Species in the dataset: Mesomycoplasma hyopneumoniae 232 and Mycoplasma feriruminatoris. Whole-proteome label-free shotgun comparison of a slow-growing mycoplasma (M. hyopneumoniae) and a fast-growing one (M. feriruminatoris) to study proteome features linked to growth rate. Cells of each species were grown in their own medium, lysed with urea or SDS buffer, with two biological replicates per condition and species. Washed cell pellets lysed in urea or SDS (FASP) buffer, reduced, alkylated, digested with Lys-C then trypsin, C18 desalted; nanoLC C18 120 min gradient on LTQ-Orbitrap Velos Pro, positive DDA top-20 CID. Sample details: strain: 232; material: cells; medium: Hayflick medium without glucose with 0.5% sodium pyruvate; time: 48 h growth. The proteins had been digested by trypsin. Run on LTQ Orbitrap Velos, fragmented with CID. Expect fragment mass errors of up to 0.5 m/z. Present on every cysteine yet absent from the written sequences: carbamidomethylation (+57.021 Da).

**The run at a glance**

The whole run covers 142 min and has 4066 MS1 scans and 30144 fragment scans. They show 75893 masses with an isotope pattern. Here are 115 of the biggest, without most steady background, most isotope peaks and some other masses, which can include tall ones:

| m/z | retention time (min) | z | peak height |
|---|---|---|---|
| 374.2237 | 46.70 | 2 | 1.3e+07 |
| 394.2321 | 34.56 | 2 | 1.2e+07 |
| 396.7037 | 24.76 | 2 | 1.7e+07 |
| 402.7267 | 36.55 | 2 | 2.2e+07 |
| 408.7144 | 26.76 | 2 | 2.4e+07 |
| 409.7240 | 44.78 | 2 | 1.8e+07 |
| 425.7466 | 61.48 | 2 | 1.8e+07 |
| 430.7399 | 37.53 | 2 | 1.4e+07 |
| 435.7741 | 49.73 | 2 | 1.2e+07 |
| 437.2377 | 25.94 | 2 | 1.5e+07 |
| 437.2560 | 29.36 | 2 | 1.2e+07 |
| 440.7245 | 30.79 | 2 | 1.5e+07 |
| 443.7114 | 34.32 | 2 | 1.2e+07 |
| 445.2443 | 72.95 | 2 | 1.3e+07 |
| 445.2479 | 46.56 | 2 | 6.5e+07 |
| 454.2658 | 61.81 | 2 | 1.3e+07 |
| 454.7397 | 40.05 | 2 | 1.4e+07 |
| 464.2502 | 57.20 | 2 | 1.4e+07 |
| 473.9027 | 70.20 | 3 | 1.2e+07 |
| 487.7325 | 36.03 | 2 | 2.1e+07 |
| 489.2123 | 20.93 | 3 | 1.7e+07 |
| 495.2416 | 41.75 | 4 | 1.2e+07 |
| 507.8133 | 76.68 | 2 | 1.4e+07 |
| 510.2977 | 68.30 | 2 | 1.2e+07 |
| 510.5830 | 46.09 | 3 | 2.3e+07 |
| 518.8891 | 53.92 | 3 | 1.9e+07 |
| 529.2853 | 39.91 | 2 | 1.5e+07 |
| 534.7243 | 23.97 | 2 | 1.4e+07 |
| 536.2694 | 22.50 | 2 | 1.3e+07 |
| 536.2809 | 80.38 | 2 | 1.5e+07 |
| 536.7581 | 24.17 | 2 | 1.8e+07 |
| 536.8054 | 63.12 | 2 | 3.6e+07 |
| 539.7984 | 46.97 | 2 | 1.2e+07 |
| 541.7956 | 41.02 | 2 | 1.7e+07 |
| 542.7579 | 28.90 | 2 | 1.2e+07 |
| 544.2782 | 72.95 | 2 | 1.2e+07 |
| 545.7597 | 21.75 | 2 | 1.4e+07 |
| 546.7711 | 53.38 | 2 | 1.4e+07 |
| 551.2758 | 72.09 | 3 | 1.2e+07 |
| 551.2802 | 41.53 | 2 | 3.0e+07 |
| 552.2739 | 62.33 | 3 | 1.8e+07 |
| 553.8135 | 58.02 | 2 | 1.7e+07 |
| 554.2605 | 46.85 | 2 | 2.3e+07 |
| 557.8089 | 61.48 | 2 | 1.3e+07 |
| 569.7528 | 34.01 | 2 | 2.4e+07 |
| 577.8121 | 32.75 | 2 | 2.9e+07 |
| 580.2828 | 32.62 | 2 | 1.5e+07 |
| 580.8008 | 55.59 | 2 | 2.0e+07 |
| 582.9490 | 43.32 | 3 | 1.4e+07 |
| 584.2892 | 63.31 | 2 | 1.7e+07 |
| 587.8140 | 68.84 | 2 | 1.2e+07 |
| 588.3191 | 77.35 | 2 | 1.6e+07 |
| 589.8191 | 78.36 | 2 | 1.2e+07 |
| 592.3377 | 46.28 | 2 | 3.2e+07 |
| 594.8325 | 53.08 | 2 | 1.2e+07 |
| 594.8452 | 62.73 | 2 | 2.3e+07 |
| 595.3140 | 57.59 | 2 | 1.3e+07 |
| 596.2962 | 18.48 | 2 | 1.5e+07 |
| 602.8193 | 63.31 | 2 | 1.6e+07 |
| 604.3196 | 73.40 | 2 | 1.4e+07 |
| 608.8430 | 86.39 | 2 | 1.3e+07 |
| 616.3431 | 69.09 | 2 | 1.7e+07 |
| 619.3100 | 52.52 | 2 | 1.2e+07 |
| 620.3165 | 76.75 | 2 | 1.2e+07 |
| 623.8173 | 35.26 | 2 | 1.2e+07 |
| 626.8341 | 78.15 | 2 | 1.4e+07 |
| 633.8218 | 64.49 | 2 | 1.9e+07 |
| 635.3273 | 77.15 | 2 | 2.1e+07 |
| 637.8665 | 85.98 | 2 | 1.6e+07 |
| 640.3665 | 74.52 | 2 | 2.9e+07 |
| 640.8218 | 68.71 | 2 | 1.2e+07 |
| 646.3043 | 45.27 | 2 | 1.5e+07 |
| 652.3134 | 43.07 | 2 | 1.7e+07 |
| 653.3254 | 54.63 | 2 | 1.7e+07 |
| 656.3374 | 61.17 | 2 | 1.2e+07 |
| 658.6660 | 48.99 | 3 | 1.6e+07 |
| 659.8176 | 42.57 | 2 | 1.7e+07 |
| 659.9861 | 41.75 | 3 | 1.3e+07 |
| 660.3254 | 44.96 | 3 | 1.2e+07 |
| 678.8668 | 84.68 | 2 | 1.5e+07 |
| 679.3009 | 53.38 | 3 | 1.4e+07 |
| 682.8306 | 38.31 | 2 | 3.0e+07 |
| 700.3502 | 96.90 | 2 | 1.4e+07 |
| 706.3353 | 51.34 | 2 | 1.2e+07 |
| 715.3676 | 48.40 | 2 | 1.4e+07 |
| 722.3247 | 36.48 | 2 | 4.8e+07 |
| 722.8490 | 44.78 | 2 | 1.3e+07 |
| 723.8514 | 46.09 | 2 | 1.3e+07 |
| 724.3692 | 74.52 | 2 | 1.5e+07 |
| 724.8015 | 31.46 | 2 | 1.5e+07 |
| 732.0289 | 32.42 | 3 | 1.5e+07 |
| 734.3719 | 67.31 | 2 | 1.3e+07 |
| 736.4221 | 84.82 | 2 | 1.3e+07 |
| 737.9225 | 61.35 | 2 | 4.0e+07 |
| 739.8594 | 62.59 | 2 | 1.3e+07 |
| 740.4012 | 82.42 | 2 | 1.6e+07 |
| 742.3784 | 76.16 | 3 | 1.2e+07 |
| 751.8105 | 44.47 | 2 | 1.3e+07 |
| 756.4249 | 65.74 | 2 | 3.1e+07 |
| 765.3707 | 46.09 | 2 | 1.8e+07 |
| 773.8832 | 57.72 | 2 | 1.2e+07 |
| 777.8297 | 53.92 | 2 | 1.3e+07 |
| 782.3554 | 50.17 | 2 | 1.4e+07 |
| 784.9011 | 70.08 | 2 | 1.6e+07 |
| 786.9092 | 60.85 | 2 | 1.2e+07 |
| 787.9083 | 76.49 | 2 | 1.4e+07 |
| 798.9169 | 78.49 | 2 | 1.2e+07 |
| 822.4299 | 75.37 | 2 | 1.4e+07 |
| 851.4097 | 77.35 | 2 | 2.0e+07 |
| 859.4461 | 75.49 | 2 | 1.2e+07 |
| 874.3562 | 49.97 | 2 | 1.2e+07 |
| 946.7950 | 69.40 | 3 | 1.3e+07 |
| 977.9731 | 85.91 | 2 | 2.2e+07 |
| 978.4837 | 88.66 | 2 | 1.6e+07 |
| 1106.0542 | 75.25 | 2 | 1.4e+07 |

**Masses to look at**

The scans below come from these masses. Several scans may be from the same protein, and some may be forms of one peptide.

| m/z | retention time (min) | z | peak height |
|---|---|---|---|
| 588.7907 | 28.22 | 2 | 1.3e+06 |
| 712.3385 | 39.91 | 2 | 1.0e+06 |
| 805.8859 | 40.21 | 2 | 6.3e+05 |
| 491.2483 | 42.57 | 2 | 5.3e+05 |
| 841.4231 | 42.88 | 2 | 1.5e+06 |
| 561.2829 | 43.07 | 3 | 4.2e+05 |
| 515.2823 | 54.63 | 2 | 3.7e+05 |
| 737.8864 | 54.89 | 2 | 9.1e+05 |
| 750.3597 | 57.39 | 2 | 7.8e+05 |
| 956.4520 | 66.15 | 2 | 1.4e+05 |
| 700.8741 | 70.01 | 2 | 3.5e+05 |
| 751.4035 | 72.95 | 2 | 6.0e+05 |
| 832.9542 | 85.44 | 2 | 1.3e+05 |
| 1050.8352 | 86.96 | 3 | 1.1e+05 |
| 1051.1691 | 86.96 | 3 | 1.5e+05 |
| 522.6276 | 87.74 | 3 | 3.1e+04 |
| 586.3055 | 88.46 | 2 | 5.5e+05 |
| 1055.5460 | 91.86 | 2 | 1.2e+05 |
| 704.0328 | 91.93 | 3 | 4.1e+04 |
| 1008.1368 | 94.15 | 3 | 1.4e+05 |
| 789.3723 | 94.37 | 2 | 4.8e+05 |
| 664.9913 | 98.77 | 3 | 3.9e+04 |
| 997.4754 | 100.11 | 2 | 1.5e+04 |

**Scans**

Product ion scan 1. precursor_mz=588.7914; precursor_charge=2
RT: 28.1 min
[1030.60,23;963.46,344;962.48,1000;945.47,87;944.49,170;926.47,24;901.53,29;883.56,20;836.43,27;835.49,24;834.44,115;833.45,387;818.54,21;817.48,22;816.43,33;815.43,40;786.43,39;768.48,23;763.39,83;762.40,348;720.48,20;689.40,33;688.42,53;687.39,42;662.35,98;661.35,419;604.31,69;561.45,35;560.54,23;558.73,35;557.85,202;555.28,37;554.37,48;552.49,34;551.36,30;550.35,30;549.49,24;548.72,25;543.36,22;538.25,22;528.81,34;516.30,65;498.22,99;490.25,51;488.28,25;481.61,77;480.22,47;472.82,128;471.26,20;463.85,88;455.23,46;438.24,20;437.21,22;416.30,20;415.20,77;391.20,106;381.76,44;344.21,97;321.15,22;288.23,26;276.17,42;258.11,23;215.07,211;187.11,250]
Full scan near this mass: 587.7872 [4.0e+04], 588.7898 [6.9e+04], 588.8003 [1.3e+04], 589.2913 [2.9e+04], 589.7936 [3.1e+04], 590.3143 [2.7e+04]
Interpretation: TIEATGNVDEK (99%)
Protein: DUF1410 domain-containing protein (mhp447, Q600K8, Mesomycoplasma hyopneumoniae)
Peak labels:
- y9, 962.48
- y6, 661.35
- y8, 833.45
- y7, 762.40
- y9 isotope, 963.46
- a2, 187.11
- b2, 215.07
- y9-H2O, 944.49
- y9-H2O(2+), 472.82
- y8 isotope, 834.44
- y3, 391.20
- b5-H2O, 498.22
- y6 isotope, 662.35
- b3, 344.21
- y7 isotope, 763.39
- b4, 415.20
- y5, 604.31
- b5, 516.30
- y4, 490.25
- y7(2+), 381.76
- y2, 276.17
- b7, 687.39
- y8-H2O, 815.43
- b8, 786.43
- b9, 901.53
- a5, 488.28
- b10, 1030.60
- y2-H2O, 258.11
- b8-H2O, 768.48
- y10(2+), 538.25
- b4 isotope, 416.30

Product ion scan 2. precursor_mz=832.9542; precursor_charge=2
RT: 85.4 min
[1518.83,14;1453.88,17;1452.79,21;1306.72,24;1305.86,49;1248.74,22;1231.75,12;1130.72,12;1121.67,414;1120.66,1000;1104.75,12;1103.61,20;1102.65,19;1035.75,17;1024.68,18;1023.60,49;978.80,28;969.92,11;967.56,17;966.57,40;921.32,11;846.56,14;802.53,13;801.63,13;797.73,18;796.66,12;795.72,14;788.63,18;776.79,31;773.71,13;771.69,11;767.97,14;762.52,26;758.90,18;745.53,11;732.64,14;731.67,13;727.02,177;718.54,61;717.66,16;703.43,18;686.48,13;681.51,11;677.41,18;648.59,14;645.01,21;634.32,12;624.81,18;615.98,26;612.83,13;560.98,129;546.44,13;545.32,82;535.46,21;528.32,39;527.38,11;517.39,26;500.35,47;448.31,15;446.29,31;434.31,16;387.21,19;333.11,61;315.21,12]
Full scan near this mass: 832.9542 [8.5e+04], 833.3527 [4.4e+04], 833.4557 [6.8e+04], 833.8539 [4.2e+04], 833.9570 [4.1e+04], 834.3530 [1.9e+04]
Interpretation: LVFGQPGFGNLSSTIK (99%)
Protein: DUF1410 domain-containing protein (mhp447, Q600K8, Mesomycoplasma hyopneumoniae)
Peak labels:
- y11, 1120.66
- y11 isotope, 1121.67
- y14(2+), 727.02
- y11(2+), 560.98
- b5, 545.32
- y10, 1023.60
- y13, 1305.86
- y9, 966.57
- b5-NH3, 528.32
- y12-H2O(2+), 615.98
- y7, 762.52
- y13 isotope, 1306.72
- y12, 1248.74
- y14, 1452.79
- y5, 535.46
- y11-NH3, 1103.61
- y10 isotope, 1024.68
- y14 isotope, 1453.88
- y9 isotope, 967.56
- b5 isotope, 546.44
- y11-NH3 isotope, 1104.75

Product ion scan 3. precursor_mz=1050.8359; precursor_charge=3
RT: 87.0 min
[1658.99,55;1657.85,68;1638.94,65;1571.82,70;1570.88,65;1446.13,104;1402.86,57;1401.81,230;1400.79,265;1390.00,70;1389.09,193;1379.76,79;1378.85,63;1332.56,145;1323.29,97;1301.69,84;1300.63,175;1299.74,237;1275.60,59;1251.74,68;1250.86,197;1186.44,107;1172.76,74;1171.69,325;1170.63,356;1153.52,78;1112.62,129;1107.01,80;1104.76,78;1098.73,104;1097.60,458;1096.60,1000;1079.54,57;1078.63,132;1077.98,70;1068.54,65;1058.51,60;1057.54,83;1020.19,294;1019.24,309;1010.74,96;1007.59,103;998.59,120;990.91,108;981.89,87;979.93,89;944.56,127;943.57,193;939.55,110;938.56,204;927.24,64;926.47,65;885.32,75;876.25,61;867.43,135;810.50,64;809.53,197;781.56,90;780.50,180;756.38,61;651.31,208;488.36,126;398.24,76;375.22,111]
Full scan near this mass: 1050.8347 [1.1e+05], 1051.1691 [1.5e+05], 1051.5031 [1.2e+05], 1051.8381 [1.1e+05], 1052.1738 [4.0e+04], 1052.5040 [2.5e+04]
Interpretation: KYEFAGLESAPGQDSGLTELNYEYLNNK (99%)
Protein: DUF1410 domain-containing protein (mhp447, Q600K8, Mesomycoplasma hyopneumoniae)
Peak labels:
- b10, 1096.60
- b10 isotope, 1097.60
- y9, 1170.63
- y18-H2O(2+), 1019.24
- y11, 1400.79
- y10, 1299.74
- y11 isotope, 1401.81
- y5, 651.31
- b8, 938.56
- b7, 809.53
- b23(2+), 1250.86
- b25(2+), 1389.09
- y7, 943.57
- y6, 780.50
- y10 isotope, 1300.63
- b24(2+), 1332.56
- b10-H2O, 1078.63
- y7 isotope, 944.56
- y4, 488.36
- y3, 375.22
- b8 isotope, 939.55
- b19(2+), 990.91
- b22(2+), 1186.44
- b26(2+), 1446.13
- b9-H2O, 1007.59
- b24-H2O(2+), 1323.29
- y17(2+), 979.93
- y8, 1057.54
- y20(2+), 1107.01
- b25-H2O(2+), 1379.76
- b21(2+), 1104.76
- y13 isotope, 1571.82
- y14, 1657.85
- y13, 1570.88
- a10, 1068.54
- b13, 1378.85
- b17(2+), 876.25
- y8 isotope, 1058.51
- y14 isotope, 1658.99

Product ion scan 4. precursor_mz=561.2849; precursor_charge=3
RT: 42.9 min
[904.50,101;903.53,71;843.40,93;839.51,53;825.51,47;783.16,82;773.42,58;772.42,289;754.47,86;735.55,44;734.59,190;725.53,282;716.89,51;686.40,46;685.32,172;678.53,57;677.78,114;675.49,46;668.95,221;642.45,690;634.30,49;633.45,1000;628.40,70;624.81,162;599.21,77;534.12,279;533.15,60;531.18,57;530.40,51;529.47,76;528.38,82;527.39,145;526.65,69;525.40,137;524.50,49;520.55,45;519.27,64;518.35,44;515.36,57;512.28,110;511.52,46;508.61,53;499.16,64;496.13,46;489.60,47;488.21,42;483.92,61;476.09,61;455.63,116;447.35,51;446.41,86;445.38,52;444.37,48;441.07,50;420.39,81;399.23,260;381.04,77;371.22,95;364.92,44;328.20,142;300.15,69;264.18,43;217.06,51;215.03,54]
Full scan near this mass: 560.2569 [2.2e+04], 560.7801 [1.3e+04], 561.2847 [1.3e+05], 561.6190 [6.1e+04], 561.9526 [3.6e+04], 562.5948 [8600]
Interpretation: VDLAPTNQASGTPGPEK (99%)
Protein: DUF1410 domain-containing protein (mhp447, Q600K8, Mesomycoplasma hyopneumoniae)
Peak labels:
- y13-H2O(2+), 633.45
- y13(2+), 642.45
- y8, 772.42
- y15-H2O(2+), 725.53
- b4, 399.23
- y14-H2O(2+), 668.95
- y15(2+), 734.59
- y7, 685.32
- y5, 527.39
- b3, 328.20
- b9(2+), 455.63
- y14(2+), 677.78
- a4, 371.22
- y9, 843.40
- b8(2+), 420.39
- y6, 628.40
- y8 isotope, 773.42
- b2, 215.03
- b8, 839.51
- y7 isotope, 686.40

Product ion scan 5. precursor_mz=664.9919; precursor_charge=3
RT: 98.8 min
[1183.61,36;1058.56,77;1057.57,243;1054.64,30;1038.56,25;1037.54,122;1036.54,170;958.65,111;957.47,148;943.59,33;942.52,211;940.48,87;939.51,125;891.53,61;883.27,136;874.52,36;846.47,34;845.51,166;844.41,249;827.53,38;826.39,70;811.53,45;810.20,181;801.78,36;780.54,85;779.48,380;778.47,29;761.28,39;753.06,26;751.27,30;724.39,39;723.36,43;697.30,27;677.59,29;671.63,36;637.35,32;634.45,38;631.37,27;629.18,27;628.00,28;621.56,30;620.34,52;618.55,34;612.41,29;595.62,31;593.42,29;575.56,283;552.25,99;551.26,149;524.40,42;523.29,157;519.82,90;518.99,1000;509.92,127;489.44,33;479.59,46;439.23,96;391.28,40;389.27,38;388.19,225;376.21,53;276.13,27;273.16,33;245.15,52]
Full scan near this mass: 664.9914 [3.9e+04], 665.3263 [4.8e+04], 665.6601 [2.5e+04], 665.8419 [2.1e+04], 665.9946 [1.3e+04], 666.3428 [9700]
Interpretation: VEYTFGFLPESAYLNDK (99%)
Protein: DUF1410 domain-containing protein (mhp447, Q600K8, Mesomycoplasma hyopneumoniae)
Peak labels:
- y9(2+), 518.99
- y10(2+), 575.56
- b7, 844.41
- y9, 1036.54
- b7 isotope, 845.51
- b8, 957.47
- y15(2+), 883.27
- y9-H2O(2+), 509.92
- y8, 939.51
- y9 isotope, 1037.54
- b8 isotope, 958.65
- y8 isotope, 940.48
- b7-H2O, 826.39
- y3, 376.21
- y6, 723.36
- b7-H2O isotope, 827.53
- b10, 1183.61
- b9, 1054.64
- y12(2+), 677.59
- b6, 697.30
- b13(2+), 753.06

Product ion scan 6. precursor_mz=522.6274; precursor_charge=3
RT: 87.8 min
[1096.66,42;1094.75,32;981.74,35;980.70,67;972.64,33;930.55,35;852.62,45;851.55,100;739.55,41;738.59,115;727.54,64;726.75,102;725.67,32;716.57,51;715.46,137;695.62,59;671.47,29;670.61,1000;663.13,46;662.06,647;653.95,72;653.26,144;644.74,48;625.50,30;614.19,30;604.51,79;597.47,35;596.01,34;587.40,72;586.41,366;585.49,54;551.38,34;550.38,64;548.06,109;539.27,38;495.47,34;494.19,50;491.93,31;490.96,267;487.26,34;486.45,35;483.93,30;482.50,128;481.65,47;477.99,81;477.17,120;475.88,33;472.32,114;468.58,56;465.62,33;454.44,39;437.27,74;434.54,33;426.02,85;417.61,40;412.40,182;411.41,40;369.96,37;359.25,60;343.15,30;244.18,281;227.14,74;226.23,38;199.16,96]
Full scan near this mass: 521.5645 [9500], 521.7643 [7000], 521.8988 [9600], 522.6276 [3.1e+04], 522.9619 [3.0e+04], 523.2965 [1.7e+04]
Interpretation: LILHFNLENLDPK (99%)
Protein: DUF1410 domain-containing protein (mhp447, Q600K8, Mesomycoplasma hyopneumoniae)
Peak labels:
- y11(2+), 670.61
- b11(2+), 662.06
- y5, 586.41
- y2, 244.18
- b8(2+), 490.96
- b11-H2O(2+) or b11-NH3(2+), 653.26
- y6, 715.46
- b4, 477.17
- b6, 738.59
- y4, 472.32
- b9(2+), 548.06
- y12(2+), 726.75
- b7, 851.55
- a2, 199.16
- b10(2+), 604.51
- y5 isotope, 587.40
- b8, 980.70
- y3, 359.25
- y6 isotope, 716.57
- b7 isotope, 852.62
- b6 isotope, 739.55
- y2-H2O, 226.23
- b6(2+), 369.96
- b8 isotope, 981.74
- b9, 1094.75

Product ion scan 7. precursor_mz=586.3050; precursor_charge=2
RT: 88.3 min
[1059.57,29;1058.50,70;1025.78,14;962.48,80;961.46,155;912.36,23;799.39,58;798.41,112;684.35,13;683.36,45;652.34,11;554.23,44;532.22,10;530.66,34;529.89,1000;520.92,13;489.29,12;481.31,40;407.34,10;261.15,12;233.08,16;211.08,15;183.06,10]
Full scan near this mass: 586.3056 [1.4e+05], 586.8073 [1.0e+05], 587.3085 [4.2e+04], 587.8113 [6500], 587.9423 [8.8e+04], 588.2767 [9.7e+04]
Interpretation: LPYDEFFIK (99%)
Protein: DUF1410 domain-containing protein (mhp447, Q600K8, Mesomycoplasma hyopneumoniae)
Peak labels:
- y8(2+), 529.89
- y7, 961.46
- y6, 798.41
- y7 isotope, 962.48
- y8, 1058.50
- y6 isotope, 799.39
- y5, 683.36
- y4, 554.23
- y7(2+), 481.31
- y8 isotope, 1059.57
- b7, 912.36
- y5 isotope, 684.35
- b4, 489.29
- y3, 407.34

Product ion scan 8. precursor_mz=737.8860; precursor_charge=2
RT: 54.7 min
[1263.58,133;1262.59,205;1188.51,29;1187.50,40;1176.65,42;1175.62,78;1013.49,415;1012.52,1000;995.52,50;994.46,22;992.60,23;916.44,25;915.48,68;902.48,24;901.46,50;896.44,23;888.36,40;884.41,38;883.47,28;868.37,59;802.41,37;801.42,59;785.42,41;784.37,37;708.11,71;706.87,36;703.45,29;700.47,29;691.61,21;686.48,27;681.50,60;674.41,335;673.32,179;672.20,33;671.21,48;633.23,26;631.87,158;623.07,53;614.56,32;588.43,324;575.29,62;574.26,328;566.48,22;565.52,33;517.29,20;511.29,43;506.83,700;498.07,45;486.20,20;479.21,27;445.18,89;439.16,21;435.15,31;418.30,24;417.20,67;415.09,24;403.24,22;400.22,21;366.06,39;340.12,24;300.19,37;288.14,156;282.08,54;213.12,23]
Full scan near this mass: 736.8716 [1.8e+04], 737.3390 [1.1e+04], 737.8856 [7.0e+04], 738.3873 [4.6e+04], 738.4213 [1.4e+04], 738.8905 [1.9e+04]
Interpretation: IVSYPNQVGNDIR (99%)
Protein: DUF1410 domain-containing protein (mhp447, Q600K8, Mesomycoplasma hyopneumoniae)
Peak labels:
- y9, 1012.52
- y9(2+), 506.83
- y9 isotope, 1013.49
- b6, 674.41
- y5, 574.26
- y10(2+), 588.43
- y11, 1262.59
- y6, 673.32
- y11(2+), 631.87
- y2, 288.14
- y11 isotope, 1263.58
- b4-H2O, 445.18
- y10, 1175.62
- y8, 915.48
- y5 isotope, 575.29
- y7, 801.42
- b3-H2O, 282.08
- b8, 901.46
- y9-NH3, 995.52
- y10 isotope, 1176.65
- b7-NH3, 785.42
- b11, 1187.50
- b8-NH3, 884.41
- b7, 802.41
- b3, 300.19
- b11 isotope, 1188.51
- b8-H2O, 883.47
- y8 isotope, 916.44
- b8 isotope, 902.48
- b2, 213.12
- y3, 403.24
- y9-H2O, 994.46
- y4, 517.29

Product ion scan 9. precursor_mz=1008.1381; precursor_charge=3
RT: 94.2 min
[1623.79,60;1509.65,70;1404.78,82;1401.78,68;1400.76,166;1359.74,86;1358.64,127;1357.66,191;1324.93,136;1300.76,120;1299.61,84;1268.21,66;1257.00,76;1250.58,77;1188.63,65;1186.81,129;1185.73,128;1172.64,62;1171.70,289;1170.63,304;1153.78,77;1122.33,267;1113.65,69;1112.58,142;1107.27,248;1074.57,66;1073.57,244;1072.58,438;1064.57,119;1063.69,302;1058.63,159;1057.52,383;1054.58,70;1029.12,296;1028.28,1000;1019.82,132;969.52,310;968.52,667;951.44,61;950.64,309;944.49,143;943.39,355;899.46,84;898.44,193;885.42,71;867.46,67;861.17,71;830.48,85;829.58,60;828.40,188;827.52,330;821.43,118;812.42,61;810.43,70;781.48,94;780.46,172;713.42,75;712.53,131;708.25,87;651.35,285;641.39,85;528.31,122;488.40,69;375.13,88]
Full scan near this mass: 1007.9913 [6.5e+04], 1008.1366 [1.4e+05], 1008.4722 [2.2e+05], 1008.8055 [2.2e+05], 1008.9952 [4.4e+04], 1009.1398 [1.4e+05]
Against scan 3, this peptide measures about 128.09 Da lighter. The peaks in common include that scan's y5, y6, y7, y8, y9, y10, y11 and y20(2+). Shifted by that mass, divided by the ion's charge: that scan's b8 to 810.43 (b7 here), b10 to 968.52 (b9 here), b13 to 1250.58 (b12 here), b22(2+) to 1122.33 (b21(2+) here), b23(2+) to 1186.81 (b22(2+) here).
Interpretation: YEFAGLESAPGQDSGLTELNYEYLNNK (99%)
Protein: DUF1410 domain-containing protein (mhp447, Q600K8, Mesomycoplasma hyopneumoniae)
Peak labels:
- y18(2+), 1028.28
- b9, 968.52
- y8, 1057.52
- y7, 943.39
- b9 isotope, 969.52
- y9, 1170.63
- y19(2+), 1063.69
- y5, 651.35
- b21(2+), 1122.33
- y20(2+), 1107.27
- y6, 780.46
- y11, 1400.76
- y8 isotope, 1058.63
- y7 isotope, 944.49
- b24(2+), 1324.93
- b22(2+), 1186.81
- y6 isotope, 781.48
- y3, 375.13
- y10, 1299.61
- b12, 1250.58
- b15, 1509.65
- b7, 810.43
- y19-H2O(2+), 1054.58
- y4, 488.40
- y11 isotope, 1401.78
- b23(2+), 1268.21

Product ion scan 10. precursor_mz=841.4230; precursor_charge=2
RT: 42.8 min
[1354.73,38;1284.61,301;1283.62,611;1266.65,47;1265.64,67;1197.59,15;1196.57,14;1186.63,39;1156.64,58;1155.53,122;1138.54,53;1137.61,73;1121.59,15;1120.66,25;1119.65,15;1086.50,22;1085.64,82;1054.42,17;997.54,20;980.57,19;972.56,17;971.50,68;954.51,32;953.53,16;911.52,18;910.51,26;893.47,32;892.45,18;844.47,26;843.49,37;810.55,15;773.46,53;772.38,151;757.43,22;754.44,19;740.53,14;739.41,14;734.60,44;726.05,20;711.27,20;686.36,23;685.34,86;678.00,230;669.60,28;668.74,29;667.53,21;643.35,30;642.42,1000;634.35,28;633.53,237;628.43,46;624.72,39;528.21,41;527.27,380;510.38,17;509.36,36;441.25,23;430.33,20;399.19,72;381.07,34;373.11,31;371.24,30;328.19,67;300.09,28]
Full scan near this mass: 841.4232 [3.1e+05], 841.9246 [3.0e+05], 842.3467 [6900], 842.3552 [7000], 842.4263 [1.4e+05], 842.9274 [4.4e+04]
The same neutral mass as scan 4, at another charge and at about the same time. Shared peaks include that scan's b4, y5, y6, y7, y8, y9, y13(2+) and y14(2+).
Interpretation: VDLAPTNQASGTPGPEK (99%)
Protein: DUF1410 domain-containing protein (mhp447, Q600K8, Mesomycoplasma hyopneumoniae)
Peak labels:
- y13(2+), 642.42
- y13, 1283.62
- y5, 527.27
- y13 isotope, 1284.61
- y13-H2O(2+), 633.53
- y14(2+), 678.00
- y8, 772.38
- b12, 1155.53
- y7, 685.34
- y11, 1085.64
- b12-H2O, 1137.61
- b4, 399.19
- y10, 971.50
- b3, 328.19
- y13-H2O, 1265.64
- b12 isotope, 1156.64
- y8 isotope, 773.46
- y6, 628.43
- y5 isotope, 528.21
- y12, 1186.63
- y14, 1354.73
- y9, 843.49
- y5-H2O, 509.36
- y10-NH3, 954.51
- b9-NH3, 893.47
- y3, 373.11
- a4, 371.24
- b9, 910.51
- y7 isotope, 686.36
- y11 isotope, 1086.50
- b7, 711.27
- y4, 430.33
- b10, 997.54
- b9-H2O, 892.45
- b9 isotope, 911.52
- y10 isotope, 972.56

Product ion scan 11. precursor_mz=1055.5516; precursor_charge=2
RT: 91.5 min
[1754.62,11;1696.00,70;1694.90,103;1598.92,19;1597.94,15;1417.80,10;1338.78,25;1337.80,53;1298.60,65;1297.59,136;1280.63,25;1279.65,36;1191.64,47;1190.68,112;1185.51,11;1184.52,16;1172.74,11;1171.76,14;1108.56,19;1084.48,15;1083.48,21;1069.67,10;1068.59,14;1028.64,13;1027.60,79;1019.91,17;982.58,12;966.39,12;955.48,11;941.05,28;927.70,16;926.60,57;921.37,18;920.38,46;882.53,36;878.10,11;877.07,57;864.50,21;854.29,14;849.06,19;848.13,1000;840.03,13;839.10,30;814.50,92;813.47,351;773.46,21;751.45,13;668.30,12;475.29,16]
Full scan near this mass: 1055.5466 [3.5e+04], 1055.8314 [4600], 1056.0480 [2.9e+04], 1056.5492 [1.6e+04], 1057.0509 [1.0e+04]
Interpretation: TQGEPPYFYTIPQIQSIK (99%)
Protein: DUF1410 domain-containing protein (mhp447, Q600K8, Mesomycoplasma hyopneumoniae)
Peak labels:
- y14(2+), 848.13
- y7, 813.47
- b11, 1297.59
- y10, 1190.68
- y14, 1694.90
- y7 isotope, 814.50
- y9, 1027.60
- y14 isotope, 1696.00
- b11 isotope, 1298.60
- y8, 926.60
- y11, 1337.80
- y10 isotope, 1191.64
- b8, 920.38
- b11-H2O, 1279.65
- y14-H2O(2+), 839.10
- y16(2+), 941.05
- y11 isotope, 1338.78
- b9, 1083.48
- b7, 773.46
- b8 isotope, 921.37
- y8 isotope, 927.70
- y4, 475.29
- b10, 1184.52
- b9 isotope, 1084.48
- y9 isotope, 1028.64
- b10 isotope, 1185.51

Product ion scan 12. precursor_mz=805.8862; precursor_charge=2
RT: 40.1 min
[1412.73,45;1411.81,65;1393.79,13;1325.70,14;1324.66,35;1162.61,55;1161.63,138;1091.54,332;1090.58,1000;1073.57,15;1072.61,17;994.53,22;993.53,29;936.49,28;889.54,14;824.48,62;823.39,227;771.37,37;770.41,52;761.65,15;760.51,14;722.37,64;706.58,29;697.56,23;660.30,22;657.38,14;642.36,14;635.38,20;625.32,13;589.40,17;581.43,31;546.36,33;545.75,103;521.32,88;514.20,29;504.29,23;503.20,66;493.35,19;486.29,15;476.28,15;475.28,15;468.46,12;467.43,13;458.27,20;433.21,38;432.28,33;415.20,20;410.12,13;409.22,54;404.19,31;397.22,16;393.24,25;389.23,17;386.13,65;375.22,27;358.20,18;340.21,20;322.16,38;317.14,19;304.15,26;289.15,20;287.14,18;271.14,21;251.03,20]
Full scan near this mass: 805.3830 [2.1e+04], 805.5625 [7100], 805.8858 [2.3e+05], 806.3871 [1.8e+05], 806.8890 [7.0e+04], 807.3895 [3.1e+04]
Interpretation: AQSYAPGITSSDSQAK (99%)
Protein: DUF1410 domain-containing protein (mhp447, Q600K8, Mesomycoplasma hyopneumoniae)
Peak labels:
- y11, 1090.58
- y11 isotope, 1091.54
- y8, 823.39
- y12, 1161.63
- y11(2+), 545.75
- b5, 521.32
- b5-H2O, 503.20
- y14, 1411.81
- y7, 722.37
- y8 isotope, 824.48
- y12 isotope, 1162.61
- y14 isotope, 1412.73
- y13, 1324.66
- b4-H2O, 432.28
- y12(2+), 581.43
- y14(2+), 706.58
- y10, 993.53
- y9, 936.49
- y10 isotope, 994.53
- y6, 635.38
- y13 isotope, 1325.70

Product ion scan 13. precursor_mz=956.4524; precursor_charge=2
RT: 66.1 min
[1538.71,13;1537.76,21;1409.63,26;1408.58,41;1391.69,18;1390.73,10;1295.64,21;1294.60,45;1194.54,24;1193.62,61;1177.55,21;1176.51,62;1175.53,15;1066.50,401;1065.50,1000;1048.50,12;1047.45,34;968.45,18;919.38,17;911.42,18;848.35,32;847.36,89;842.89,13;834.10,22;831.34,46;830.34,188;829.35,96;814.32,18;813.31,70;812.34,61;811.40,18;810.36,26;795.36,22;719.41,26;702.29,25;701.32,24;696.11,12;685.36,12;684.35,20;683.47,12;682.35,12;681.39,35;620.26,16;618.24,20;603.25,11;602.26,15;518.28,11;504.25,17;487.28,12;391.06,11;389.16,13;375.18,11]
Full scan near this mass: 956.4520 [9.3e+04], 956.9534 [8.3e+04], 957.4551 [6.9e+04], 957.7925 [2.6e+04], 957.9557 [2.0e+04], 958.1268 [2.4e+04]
Interpretation: LNFENTQPGTEYEIEK (99%)
Protein: DUF1410 domain-containing protein (mhp447, Q600K8, Mesomycoplasma hyopneumoniae)
Peak labels:
- y9, 1065.50
- y9 isotope, 1066.50
- b7-NH3, 830.34
- b7-H2O, 829.35
- b7, 847.36
- y10-NH3, 1176.51
- y10, 1193.62
- b7-NH3 isotope, 831.34
- y11, 1294.60
- y12, 1408.58
- y5, 681.39
- y9-H2O, 1047.45
- b7 isotope, 848.35
- b6, 719.41
- y12 isotope, 1409.63
- y6, 810.36
- b6-NH3, 702.29
- b6-H2O, 701.32
- y10 isotope, 1194.54
- y13, 1537.76
- y11 isotope, 1295.64
- y10-NH3 isotope, 1177.55
- b5, 618.24
- y7, 911.42
- b4, 504.25
- y13 isotope, 1538.71
- y5 isotope, 682.35
- y4, 518.28

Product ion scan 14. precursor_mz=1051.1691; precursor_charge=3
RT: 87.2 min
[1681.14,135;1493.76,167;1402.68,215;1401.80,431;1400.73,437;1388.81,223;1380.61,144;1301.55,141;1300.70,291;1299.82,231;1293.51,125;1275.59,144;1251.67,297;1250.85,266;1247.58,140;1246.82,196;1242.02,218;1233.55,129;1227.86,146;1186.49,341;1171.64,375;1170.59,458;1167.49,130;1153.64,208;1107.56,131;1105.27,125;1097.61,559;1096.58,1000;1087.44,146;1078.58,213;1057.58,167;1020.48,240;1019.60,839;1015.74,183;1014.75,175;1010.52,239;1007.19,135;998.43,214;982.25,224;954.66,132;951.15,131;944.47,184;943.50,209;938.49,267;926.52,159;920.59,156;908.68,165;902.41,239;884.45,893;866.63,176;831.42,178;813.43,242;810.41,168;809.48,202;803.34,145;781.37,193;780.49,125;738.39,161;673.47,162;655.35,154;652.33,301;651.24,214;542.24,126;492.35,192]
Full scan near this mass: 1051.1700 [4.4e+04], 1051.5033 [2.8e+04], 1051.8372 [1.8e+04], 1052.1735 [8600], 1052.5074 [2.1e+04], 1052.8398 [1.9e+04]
Interpretation: KYEFAGLESAPGQDSGLTELNYEYLNNK via the M+1 peak (90%)
Protein: DUF1410 domain-containing protein (mhp447, Q600K8, Mesomycoplasma hyopneumoniae)
Peak labels:
- b10, 1096.58
- b10 isotope, 1097.61
- y9, 1170.59
- y11, 1400.73
- y11 isotope, 1401.80
- b22(2+), 1186.49
- b8, 938.49
- b23(2+), 1250.85
- b25(2+), 1388.81
- y5, 651.24
- b10-H2O, 1078.58
- y7, 943.50
- y9-NH3, 1153.64
- b7, 809.48
- b14, 1493.76
- y8, 1057.58
- b14-H2O(2+), 738.39
- b18(2+) or y7-NH3, 926.52
- y16(2+), 951.15
- y6, 780.49

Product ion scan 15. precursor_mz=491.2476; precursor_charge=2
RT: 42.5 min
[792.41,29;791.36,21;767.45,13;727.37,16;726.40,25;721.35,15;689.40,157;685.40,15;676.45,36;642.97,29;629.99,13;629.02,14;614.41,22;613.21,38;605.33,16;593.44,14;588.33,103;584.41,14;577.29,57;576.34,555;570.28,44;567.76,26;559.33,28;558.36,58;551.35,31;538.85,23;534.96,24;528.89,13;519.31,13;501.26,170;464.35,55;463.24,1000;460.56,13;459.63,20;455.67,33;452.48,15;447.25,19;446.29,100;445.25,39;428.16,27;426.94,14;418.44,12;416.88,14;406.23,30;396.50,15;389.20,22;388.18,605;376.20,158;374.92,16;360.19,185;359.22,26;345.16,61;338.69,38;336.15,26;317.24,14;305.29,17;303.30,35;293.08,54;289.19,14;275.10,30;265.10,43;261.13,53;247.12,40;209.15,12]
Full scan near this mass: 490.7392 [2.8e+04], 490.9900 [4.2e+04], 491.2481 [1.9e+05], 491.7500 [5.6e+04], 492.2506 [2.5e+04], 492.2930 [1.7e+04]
Interpretation: EYILSDNK (99%)
Protein: DUF1410 domain-containing protein (mhp447, Q600K8, Mesomycoplasma hyopneumoniae)
Peak labels:
- y4, 463.24
- b3-H2O, 388.18
- y5, 576.34
- b4-H2O, 501.26
- y3, 376.20
- y6, 689.40
- b5-H2O, 588.33
- y4-NH3, 446.29
- y6(2+), 345.16
- y5-H2O, 558.36
- y5 isotope, 577.29
- y4 isotope, 464.35
- b2, 293.08
- y2, 261.13
- a2, 265.10
- y4-H2O, 445.25
- b3, 406.23
- b2-H2O, 275.10
- y3-NH3, 359.22
- y4-NH3 isotope, 447.25

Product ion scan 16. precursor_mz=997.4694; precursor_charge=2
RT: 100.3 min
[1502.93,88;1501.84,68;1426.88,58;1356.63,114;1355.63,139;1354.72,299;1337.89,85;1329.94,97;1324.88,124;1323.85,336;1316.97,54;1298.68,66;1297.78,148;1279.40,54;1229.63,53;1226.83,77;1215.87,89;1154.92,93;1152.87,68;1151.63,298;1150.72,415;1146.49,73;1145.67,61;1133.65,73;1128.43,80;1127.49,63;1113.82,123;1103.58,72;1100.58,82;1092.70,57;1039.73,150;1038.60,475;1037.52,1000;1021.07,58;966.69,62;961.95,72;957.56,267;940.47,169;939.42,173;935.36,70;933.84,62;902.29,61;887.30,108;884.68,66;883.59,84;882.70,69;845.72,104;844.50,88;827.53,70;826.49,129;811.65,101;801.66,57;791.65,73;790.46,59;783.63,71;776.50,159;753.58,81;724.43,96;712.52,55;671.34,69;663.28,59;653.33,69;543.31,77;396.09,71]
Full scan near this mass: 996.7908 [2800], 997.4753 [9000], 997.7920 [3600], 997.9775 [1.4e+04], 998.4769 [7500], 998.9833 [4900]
Against scan 5, the neutral mass is about 0.97 Da heavier. Recurring here: scan 5's b7, b8 and y15(2+).
Interpretation: VEYTFGFLPESAYLN[Deamidated]DK (85%); or none of these (15%)
Protein: DUF1410 domain-containing protein (mhp447, Q600K8, Mesomycoplasma hyopneumoniae)
Peak labels:
- y9, 1037.52
- y9 isotope, 1038.60
- y10, 1150.72
- y12, 1354.72
- y10 isotope, 1151.63
- b8, 957.56
- y8, 940.47
- y11, 1297.78
- y12 isotope, 1355.63
- b7-H2O, 826.49
- y7, 811.65
- y6, 724.43
- b7, 844.50
- y15(2+), 883.59
- y10-NH3, 1133.65
- b7-H2O isotope, 827.53
- y5, 653.33
- y13, 1501.84
- y11 isotope, 1298.68

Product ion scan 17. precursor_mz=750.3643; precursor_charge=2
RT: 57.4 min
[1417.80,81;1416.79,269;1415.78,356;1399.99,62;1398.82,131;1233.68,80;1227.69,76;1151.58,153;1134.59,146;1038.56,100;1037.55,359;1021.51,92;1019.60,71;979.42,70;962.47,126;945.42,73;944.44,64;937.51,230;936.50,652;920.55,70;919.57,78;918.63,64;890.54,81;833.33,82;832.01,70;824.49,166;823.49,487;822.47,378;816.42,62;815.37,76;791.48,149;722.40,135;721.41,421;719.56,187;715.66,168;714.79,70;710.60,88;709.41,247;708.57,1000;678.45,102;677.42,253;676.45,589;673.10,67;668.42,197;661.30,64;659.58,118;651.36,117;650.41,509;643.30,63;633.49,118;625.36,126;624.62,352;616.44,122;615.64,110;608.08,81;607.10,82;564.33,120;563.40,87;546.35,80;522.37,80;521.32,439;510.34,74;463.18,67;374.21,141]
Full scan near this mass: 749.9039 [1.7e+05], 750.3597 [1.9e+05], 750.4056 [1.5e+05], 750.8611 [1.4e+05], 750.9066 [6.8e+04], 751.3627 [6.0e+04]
Interpretation: FSNNTNTAEFNLK (90%)
Protein: DUF1410 domain-containing protein (mhp447, Q600K8, Mesomycoplasma hyopneumoniae)
Peak labels:
- y8, 936.50
- y5, 650.41
- y4, 521.32
- y6, 721.41
- y7, 822.47
- y9, 1037.55
- y8 isotope, 937.51
- y10, 1151.58
- y10-NH3, 1134.59
- y3, 374.21
- y6 isotope, 722.40
- b9-NH3, 962.47
- b5, 564.33
- y11(2+), 633.49
- y5 isotope, 651.36
- y9 isotope, 1038.56
- b8-NH3, 833.33
- y4 isotope, 522.37
- b5-H2O, 546.35
- y8-NH3, 919.57
- y9-H2O(2+), 510.34
- y9-H2O, 1019.60
- b9, 979.42
- b4, 463.18
- b6-NH3, 661.30
- y8-H2O, 918.63

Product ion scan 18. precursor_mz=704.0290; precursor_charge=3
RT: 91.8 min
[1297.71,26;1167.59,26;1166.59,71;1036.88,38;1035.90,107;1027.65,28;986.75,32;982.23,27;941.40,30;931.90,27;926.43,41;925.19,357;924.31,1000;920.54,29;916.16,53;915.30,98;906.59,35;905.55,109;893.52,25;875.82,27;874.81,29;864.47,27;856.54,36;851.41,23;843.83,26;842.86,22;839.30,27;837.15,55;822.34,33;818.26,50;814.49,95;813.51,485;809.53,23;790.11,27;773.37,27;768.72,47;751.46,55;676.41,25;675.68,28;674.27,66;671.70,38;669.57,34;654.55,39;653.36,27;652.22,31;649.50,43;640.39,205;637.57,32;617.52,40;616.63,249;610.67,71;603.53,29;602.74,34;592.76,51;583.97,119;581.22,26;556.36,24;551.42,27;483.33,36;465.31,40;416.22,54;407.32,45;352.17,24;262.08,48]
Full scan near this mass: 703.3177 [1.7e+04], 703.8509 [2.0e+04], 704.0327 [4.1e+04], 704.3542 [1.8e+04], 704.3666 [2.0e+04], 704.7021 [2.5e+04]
The same neutral mass as scan 11, in a different charge state and at about the same time. Shared peaks include scan 11's b7, b8, b11, y7 and y9.
Interpretation: TQGEPPYFYTIPQIQSIK (85%); or none of these (15%)
Protein: DUF1410 domain-containing protein (mhp447, Q600K8, Mesomycoplasma hyopneumoniae)
Peak labels:
- y7, 813.51
- b11-H2O(2+), 640.39
- b10-H2O(2+), 583.97
- y7 isotope, 814.49
- b4, 416.22
- y11(2+), 669.57
- b8, 920.54
- y9, 1027.65
- b7, 773.37
- b11, 1297.71

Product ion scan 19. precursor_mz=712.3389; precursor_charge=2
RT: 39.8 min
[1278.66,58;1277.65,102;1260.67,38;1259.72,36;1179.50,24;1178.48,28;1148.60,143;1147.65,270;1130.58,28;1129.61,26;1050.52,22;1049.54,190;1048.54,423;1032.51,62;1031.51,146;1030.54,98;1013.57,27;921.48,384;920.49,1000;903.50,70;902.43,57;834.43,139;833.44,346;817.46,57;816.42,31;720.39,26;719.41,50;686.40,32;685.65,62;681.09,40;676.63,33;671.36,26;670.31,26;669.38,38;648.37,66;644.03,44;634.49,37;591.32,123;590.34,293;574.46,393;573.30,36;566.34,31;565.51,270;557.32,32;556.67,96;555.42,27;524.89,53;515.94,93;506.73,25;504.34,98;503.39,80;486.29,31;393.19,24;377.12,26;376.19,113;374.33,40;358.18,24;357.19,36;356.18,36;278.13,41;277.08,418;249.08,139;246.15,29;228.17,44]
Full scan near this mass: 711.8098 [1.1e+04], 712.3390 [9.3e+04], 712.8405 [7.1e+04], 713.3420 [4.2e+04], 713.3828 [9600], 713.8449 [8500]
Interpretation: FEVQSNESEQVK (99%)
Protein: DUF1410 domain-containing protein (mhp447, Q600K8, Mesomycoplasma hyopneumoniae)
Peak labels:
- y8, 920.49
- y9, 1048.54
- b2, 277.08
- y10(2+), 574.46
- y7, 833.44
- y5, 590.34
- y10-H2O(2+), 565.51
- y10, 1147.65
- y9 isotope, 1049.54
- y9-NH3, 1031.51
- y10 isotope, 1148.60
- a2, 249.08
- b7, 834.43
- b5, 591.32
- b3, 376.19
- b11, 1277.65
- y9-H2O, 1030.54
- b4, 504.34
- y9-H2O(2+), 515.94
- y4, 503.39
- b11 isotope, 1278.66
- b7-NH3, 817.46
- y8-H2O, 902.43
- y9(2+), 524.89
- y6, 719.41
- y2-H2O, 228.17
- y3, 374.33
- b11-NH3, 1260.67
- y2, 246.15
- y10-NH3, 1130.58
- b10, 1178.48
- b3 isotope, 377.12
- y6 isotope, 720.39
- y10-H2O, 1129.61
- b10 isotope, 1179.50
- b9, 1050.52

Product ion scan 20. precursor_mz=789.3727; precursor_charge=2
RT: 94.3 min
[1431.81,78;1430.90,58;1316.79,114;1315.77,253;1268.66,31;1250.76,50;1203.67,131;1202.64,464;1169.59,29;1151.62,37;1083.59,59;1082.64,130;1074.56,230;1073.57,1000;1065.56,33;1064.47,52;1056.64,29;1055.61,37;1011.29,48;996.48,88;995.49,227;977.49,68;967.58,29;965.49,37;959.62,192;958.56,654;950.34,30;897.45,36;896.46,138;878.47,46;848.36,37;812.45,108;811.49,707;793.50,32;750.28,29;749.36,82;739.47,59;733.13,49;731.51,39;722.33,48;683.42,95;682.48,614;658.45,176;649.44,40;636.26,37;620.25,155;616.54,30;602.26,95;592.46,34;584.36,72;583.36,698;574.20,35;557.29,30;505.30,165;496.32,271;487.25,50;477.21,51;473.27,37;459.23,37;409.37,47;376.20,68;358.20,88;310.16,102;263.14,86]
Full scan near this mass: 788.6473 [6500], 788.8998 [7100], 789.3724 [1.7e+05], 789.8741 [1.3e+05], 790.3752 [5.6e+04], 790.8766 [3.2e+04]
Interpretation: FDLEDFEVSSVYK (99%)
Protein: DUF1410 domain-containing protein (mhp447, Q600K8, Mesomycoplasma hyopneumoniae)
Peak labels:
- y9, 1073.57
- y7, 811.49
- y5, 583.36
- y8, 958.56
- y6, 682.48
- y10, 1202.64
- y4, 496.32
- y11, 1315.77
- y9 isotope, 1074.56
- b8, 995.49
- y8 isotope, 959.62
- y11(2+), 658.45
- b4, 505.30
- b5, 620.25
- b7, 896.46
- y10 isotope, 1203.67
- b9, 1082.64
- y11 isotope, 1316.79
- y7 isotope, 812.45
- y2, 310.16
- y6 isotope, 683.42
- b5-H2O, 602.26
- b8 isotope, 996.48
- b3-H2O, 358.20
- b2, 263.14
- b6-H2O, 749.36
- b12, 1431.81
- y5 isotope, 584.36
- b3, 376.20
- b8-H2O, 977.49
- b9 isotope, 1083.59
- a6, 739.47
- b9-H2O, 1064.47
- a4, 477.21
- b11-H2O, 1250.76
- b4-H2O, 487.25
- y3, 409.37
- b7-H2O, 878.47
- y9-H2O, 1055.61
- b10-H2O, 1151.62
- b7 isotope, 897.45
- a5, 592.46
- b9-H2O isotope, 1065.56
- y7-H2O, 793.50
- b11, 1268.66
- a8, 967.58
- b6-H2O isotope, 750.28
- b10, 1169.59

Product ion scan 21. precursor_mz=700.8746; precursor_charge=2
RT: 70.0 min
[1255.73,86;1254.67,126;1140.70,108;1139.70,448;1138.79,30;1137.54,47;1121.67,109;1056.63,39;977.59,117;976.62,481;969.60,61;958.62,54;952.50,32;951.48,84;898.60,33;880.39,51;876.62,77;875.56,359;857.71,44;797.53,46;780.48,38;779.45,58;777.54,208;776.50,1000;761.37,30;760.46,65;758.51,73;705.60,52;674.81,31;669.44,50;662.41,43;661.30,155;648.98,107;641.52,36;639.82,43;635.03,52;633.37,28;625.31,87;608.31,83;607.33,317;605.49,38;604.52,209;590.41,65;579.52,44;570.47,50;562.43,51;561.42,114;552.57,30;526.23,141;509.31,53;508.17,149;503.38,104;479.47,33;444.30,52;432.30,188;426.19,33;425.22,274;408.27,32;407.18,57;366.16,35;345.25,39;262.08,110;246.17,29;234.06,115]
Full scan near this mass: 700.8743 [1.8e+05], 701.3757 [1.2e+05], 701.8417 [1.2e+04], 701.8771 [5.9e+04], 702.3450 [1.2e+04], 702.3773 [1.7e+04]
Interpretation: NFYTVATTASVVK (99%)
Protein: DUF1410 domain-containing protein (mhp447, Q600K8, Mesomycoplasma hyopneumoniae)
Peak labels:
- y8, 776.50
- y10, 976.62
- y11, 1139.70
- y9, 875.56
- b5-H2O, 607.33
- b3, 425.22
- y6, 604.52
- y8 isotope, 777.54
- y4, 432.30
- b4-H2O, 508.17
- b4, 526.23
- b12, 1254.67
- y10 isotope, 977.59
- a2, 234.06
- y11-H2O(2+), 561.42
- b2, 262.08
- y11-H2O, 1121.67
- y11 isotope, 1140.70
- y5, 503.38
- b5, 625.31
- b12 isotope, 1255.73
- b9-H2O, 951.48
- y9 isotope, 876.62
- y8-H2O, 758.51
- b9, 969.60
- b7-H2O, 779.45
- b3-H2O, 407.18
- y10-H2O, 958.62
- y7, 705.60
- b8-H2O, 880.39
- y11(2+), 570.47
- b11-H2O, 1137.54
- b7, 797.53
- y3, 345.25
- b10, 1056.63
- y6 isotope, 605.49
- b8, 898.60
- b3 isotope, 426.19
- y2, 246.17

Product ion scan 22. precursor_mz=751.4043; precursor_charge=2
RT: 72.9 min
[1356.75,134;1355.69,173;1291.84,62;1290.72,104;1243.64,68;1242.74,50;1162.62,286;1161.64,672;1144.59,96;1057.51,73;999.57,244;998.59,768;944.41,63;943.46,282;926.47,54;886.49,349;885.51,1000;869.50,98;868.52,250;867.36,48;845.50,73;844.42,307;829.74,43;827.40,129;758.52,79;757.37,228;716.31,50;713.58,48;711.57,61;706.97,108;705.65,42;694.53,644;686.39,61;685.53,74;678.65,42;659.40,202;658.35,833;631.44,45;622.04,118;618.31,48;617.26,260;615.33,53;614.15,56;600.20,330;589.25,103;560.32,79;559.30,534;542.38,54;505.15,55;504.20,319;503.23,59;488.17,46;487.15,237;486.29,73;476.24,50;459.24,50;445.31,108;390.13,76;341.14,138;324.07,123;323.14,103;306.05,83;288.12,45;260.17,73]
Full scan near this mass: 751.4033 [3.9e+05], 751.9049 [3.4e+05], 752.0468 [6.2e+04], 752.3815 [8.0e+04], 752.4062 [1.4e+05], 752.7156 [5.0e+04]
Interpretation: NPEYIQVVNNAIK (99%)
Protein: DUF1410 domain-containing protein (mhp447, Q600K8, Mesomycoplasma hyopneumoniae)
Peak labels:
- y8, 885.51
- y6, 658.35
- y9, 998.59
- y10, 1161.64
- y12(2+), 694.53
- y5, 559.30
- y8 isotope, 886.49
- b5-NH3, 600.20
- b4, 504.20
- b7, 844.42
- y10 isotope, 1162.62
- b8, 943.46
- b5, 617.26
- y8-NH3, 868.52
- y9 isotope, 999.57
- b4-NH3, 487.15
- y7, 757.37
- y6 isotope, 659.40
- b12, 1355.69
- b3, 341.14
- b12 isotope, 1356.75
- b7-NH3, 827.40
- b3-NH3, 324.07
- y4, 445.31
- y11, 1290.72
- a5, 589.25
- b3-H2O, 323.14
- y8-NH3 isotope, 869.50
- y10-NH3, 1144.59
- y5 isotope, 560.32
- y7 isotope, 758.52
- b7 isotope, 845.50
- b9, 1057.51
- b4-H2O, 486.29
- y2, 260.17
- b8 isotope, 944.41
- y11 isotope, 1291.84
- b4 isotope, 505.15
- b8-NH3, 926.47
- a4, 476.24
- b11, 1242.74
- b5 isotope, 618.31
- b4-NH3 isotope, 488.17

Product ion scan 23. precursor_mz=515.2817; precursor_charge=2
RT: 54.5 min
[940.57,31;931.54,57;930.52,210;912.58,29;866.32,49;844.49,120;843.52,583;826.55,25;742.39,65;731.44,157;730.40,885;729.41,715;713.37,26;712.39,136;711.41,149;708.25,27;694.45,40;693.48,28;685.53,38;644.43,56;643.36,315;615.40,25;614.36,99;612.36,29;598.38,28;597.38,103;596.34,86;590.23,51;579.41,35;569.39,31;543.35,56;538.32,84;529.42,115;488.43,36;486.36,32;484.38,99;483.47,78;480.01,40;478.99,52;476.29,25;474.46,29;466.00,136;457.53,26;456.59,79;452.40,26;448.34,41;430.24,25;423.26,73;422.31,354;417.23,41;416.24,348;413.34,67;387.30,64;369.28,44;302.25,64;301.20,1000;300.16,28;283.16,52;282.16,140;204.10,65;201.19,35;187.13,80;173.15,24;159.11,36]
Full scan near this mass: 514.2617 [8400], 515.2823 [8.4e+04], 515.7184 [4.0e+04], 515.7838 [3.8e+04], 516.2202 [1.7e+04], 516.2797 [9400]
Interpretation: VSLSNLDPGK (99%)
Protein: DUF1410 domain-containing protein (mhp447, Q600K8, Mesomycoplasma hyopneumoniae)
Peak labels:
- y3, 301.20
- y7, 730.40
- b7, 729.41
- y8, 843.52
- y8(2+), 422.31
- y4, 416.24
- y6, 643.36
- y9, 930.52
- y7 isotope, 731.44
- b7-H2O, 711.41
- b3-H2O, 282.16
- y9(2+), 466.00
- y8 isotope, 844.49
- y5, 529.42
- b6-NH3, 597.38
- b5-NH3, 484.38
- b6, 614.36
- b6-H2O, 596.34
- b2, 187.13
- y2, 204.10
- b4, 387.30
- y9 isotope, 931.54
- y6 isotope, 644.43
- b4-H2O, 369.28
- y4 isotope, 417.23
- a2, 159.11
- y9-H2O, 912.58
- b3, 300.16
- b6-NH3 isotope, 598.38
- b6 isotope, 615.40

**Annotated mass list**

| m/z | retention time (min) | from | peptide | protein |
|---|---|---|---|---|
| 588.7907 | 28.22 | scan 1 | TIEATGNVDEK | mhp447 |
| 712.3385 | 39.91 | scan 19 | FEVQSNESEQVK | mhp447 |
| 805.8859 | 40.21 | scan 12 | AQSYAPGITSSDSQAK | mhp447 |
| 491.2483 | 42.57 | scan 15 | EYILSDNK | mhp447 |
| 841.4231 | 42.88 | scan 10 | VDLAPTNQASGTPGPEK | mhp447 |
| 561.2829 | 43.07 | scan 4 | VDLAPTNQASGTPGPEK | mhp447 |
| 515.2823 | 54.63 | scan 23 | VSLSNLDPGK | mhp447 |
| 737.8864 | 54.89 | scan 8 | IVSYPNQVGNDIR | mhp447 |
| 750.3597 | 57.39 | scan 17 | FSNNTNTAEFNLK | mhp447 |
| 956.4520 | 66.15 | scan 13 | LNFENTQPGTEYEIEK | mhp447 |
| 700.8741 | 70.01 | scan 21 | NFYTVATTASVVK | mhp447 |
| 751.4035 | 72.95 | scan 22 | NPEYIQVVNNAIK | mhp447 |
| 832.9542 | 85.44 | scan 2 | LVFGQPGFGNLSSTIK | mhp447 |
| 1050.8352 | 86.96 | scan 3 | KYEFAGLESAPGQDSGLTELNYEYLNNK | mhp447 |
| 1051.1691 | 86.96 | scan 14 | KYEFAGLESAPGQDSGLTELNYEYLNNK via the M+1 peak | mhp447 |
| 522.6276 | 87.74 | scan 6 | LILHFNLENLDPK | mhp447 |
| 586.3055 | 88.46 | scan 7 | LPYDEFFIK | mhp447 |
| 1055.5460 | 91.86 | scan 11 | TQGEPPYFYTIPQIQSIK | mhp447 |
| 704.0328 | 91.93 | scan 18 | TQGEPPYFYTIPQIQSIK | mhp447 |
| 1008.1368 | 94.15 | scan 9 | YEFAGLESAPGQDSGLTELNYEYLNNK | mhp447 |
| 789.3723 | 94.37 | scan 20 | FDLEDFEVSSVYK | mhp447 |
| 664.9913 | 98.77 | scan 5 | VEYTFGFLPESAYLNDK | mhp447 |
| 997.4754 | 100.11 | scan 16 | VEYTFGFLPESAYLN[Deamidated]DK | mhp447 |

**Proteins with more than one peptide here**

- Scans 1, 2, 3, 4, 5, 6, 7, 8, 9, 10, 11, 12, 13, 14, 15, 16, 17, 18, 19, 20, 21, 22 and 23: 19 peptides of DUF1410 domain-containing protein (mhp447, Q600K8, Mesomycoplasma hyopneumoniae). These scans cover residues 538-554, 584-596, 624-632, 675-707, 709-729, 810-822, 858-908, 916-933, 986-998, 1033-1045, 1090-1100, 1105-1120, 1140-1155 and 1165-1176 of its 3969 residues.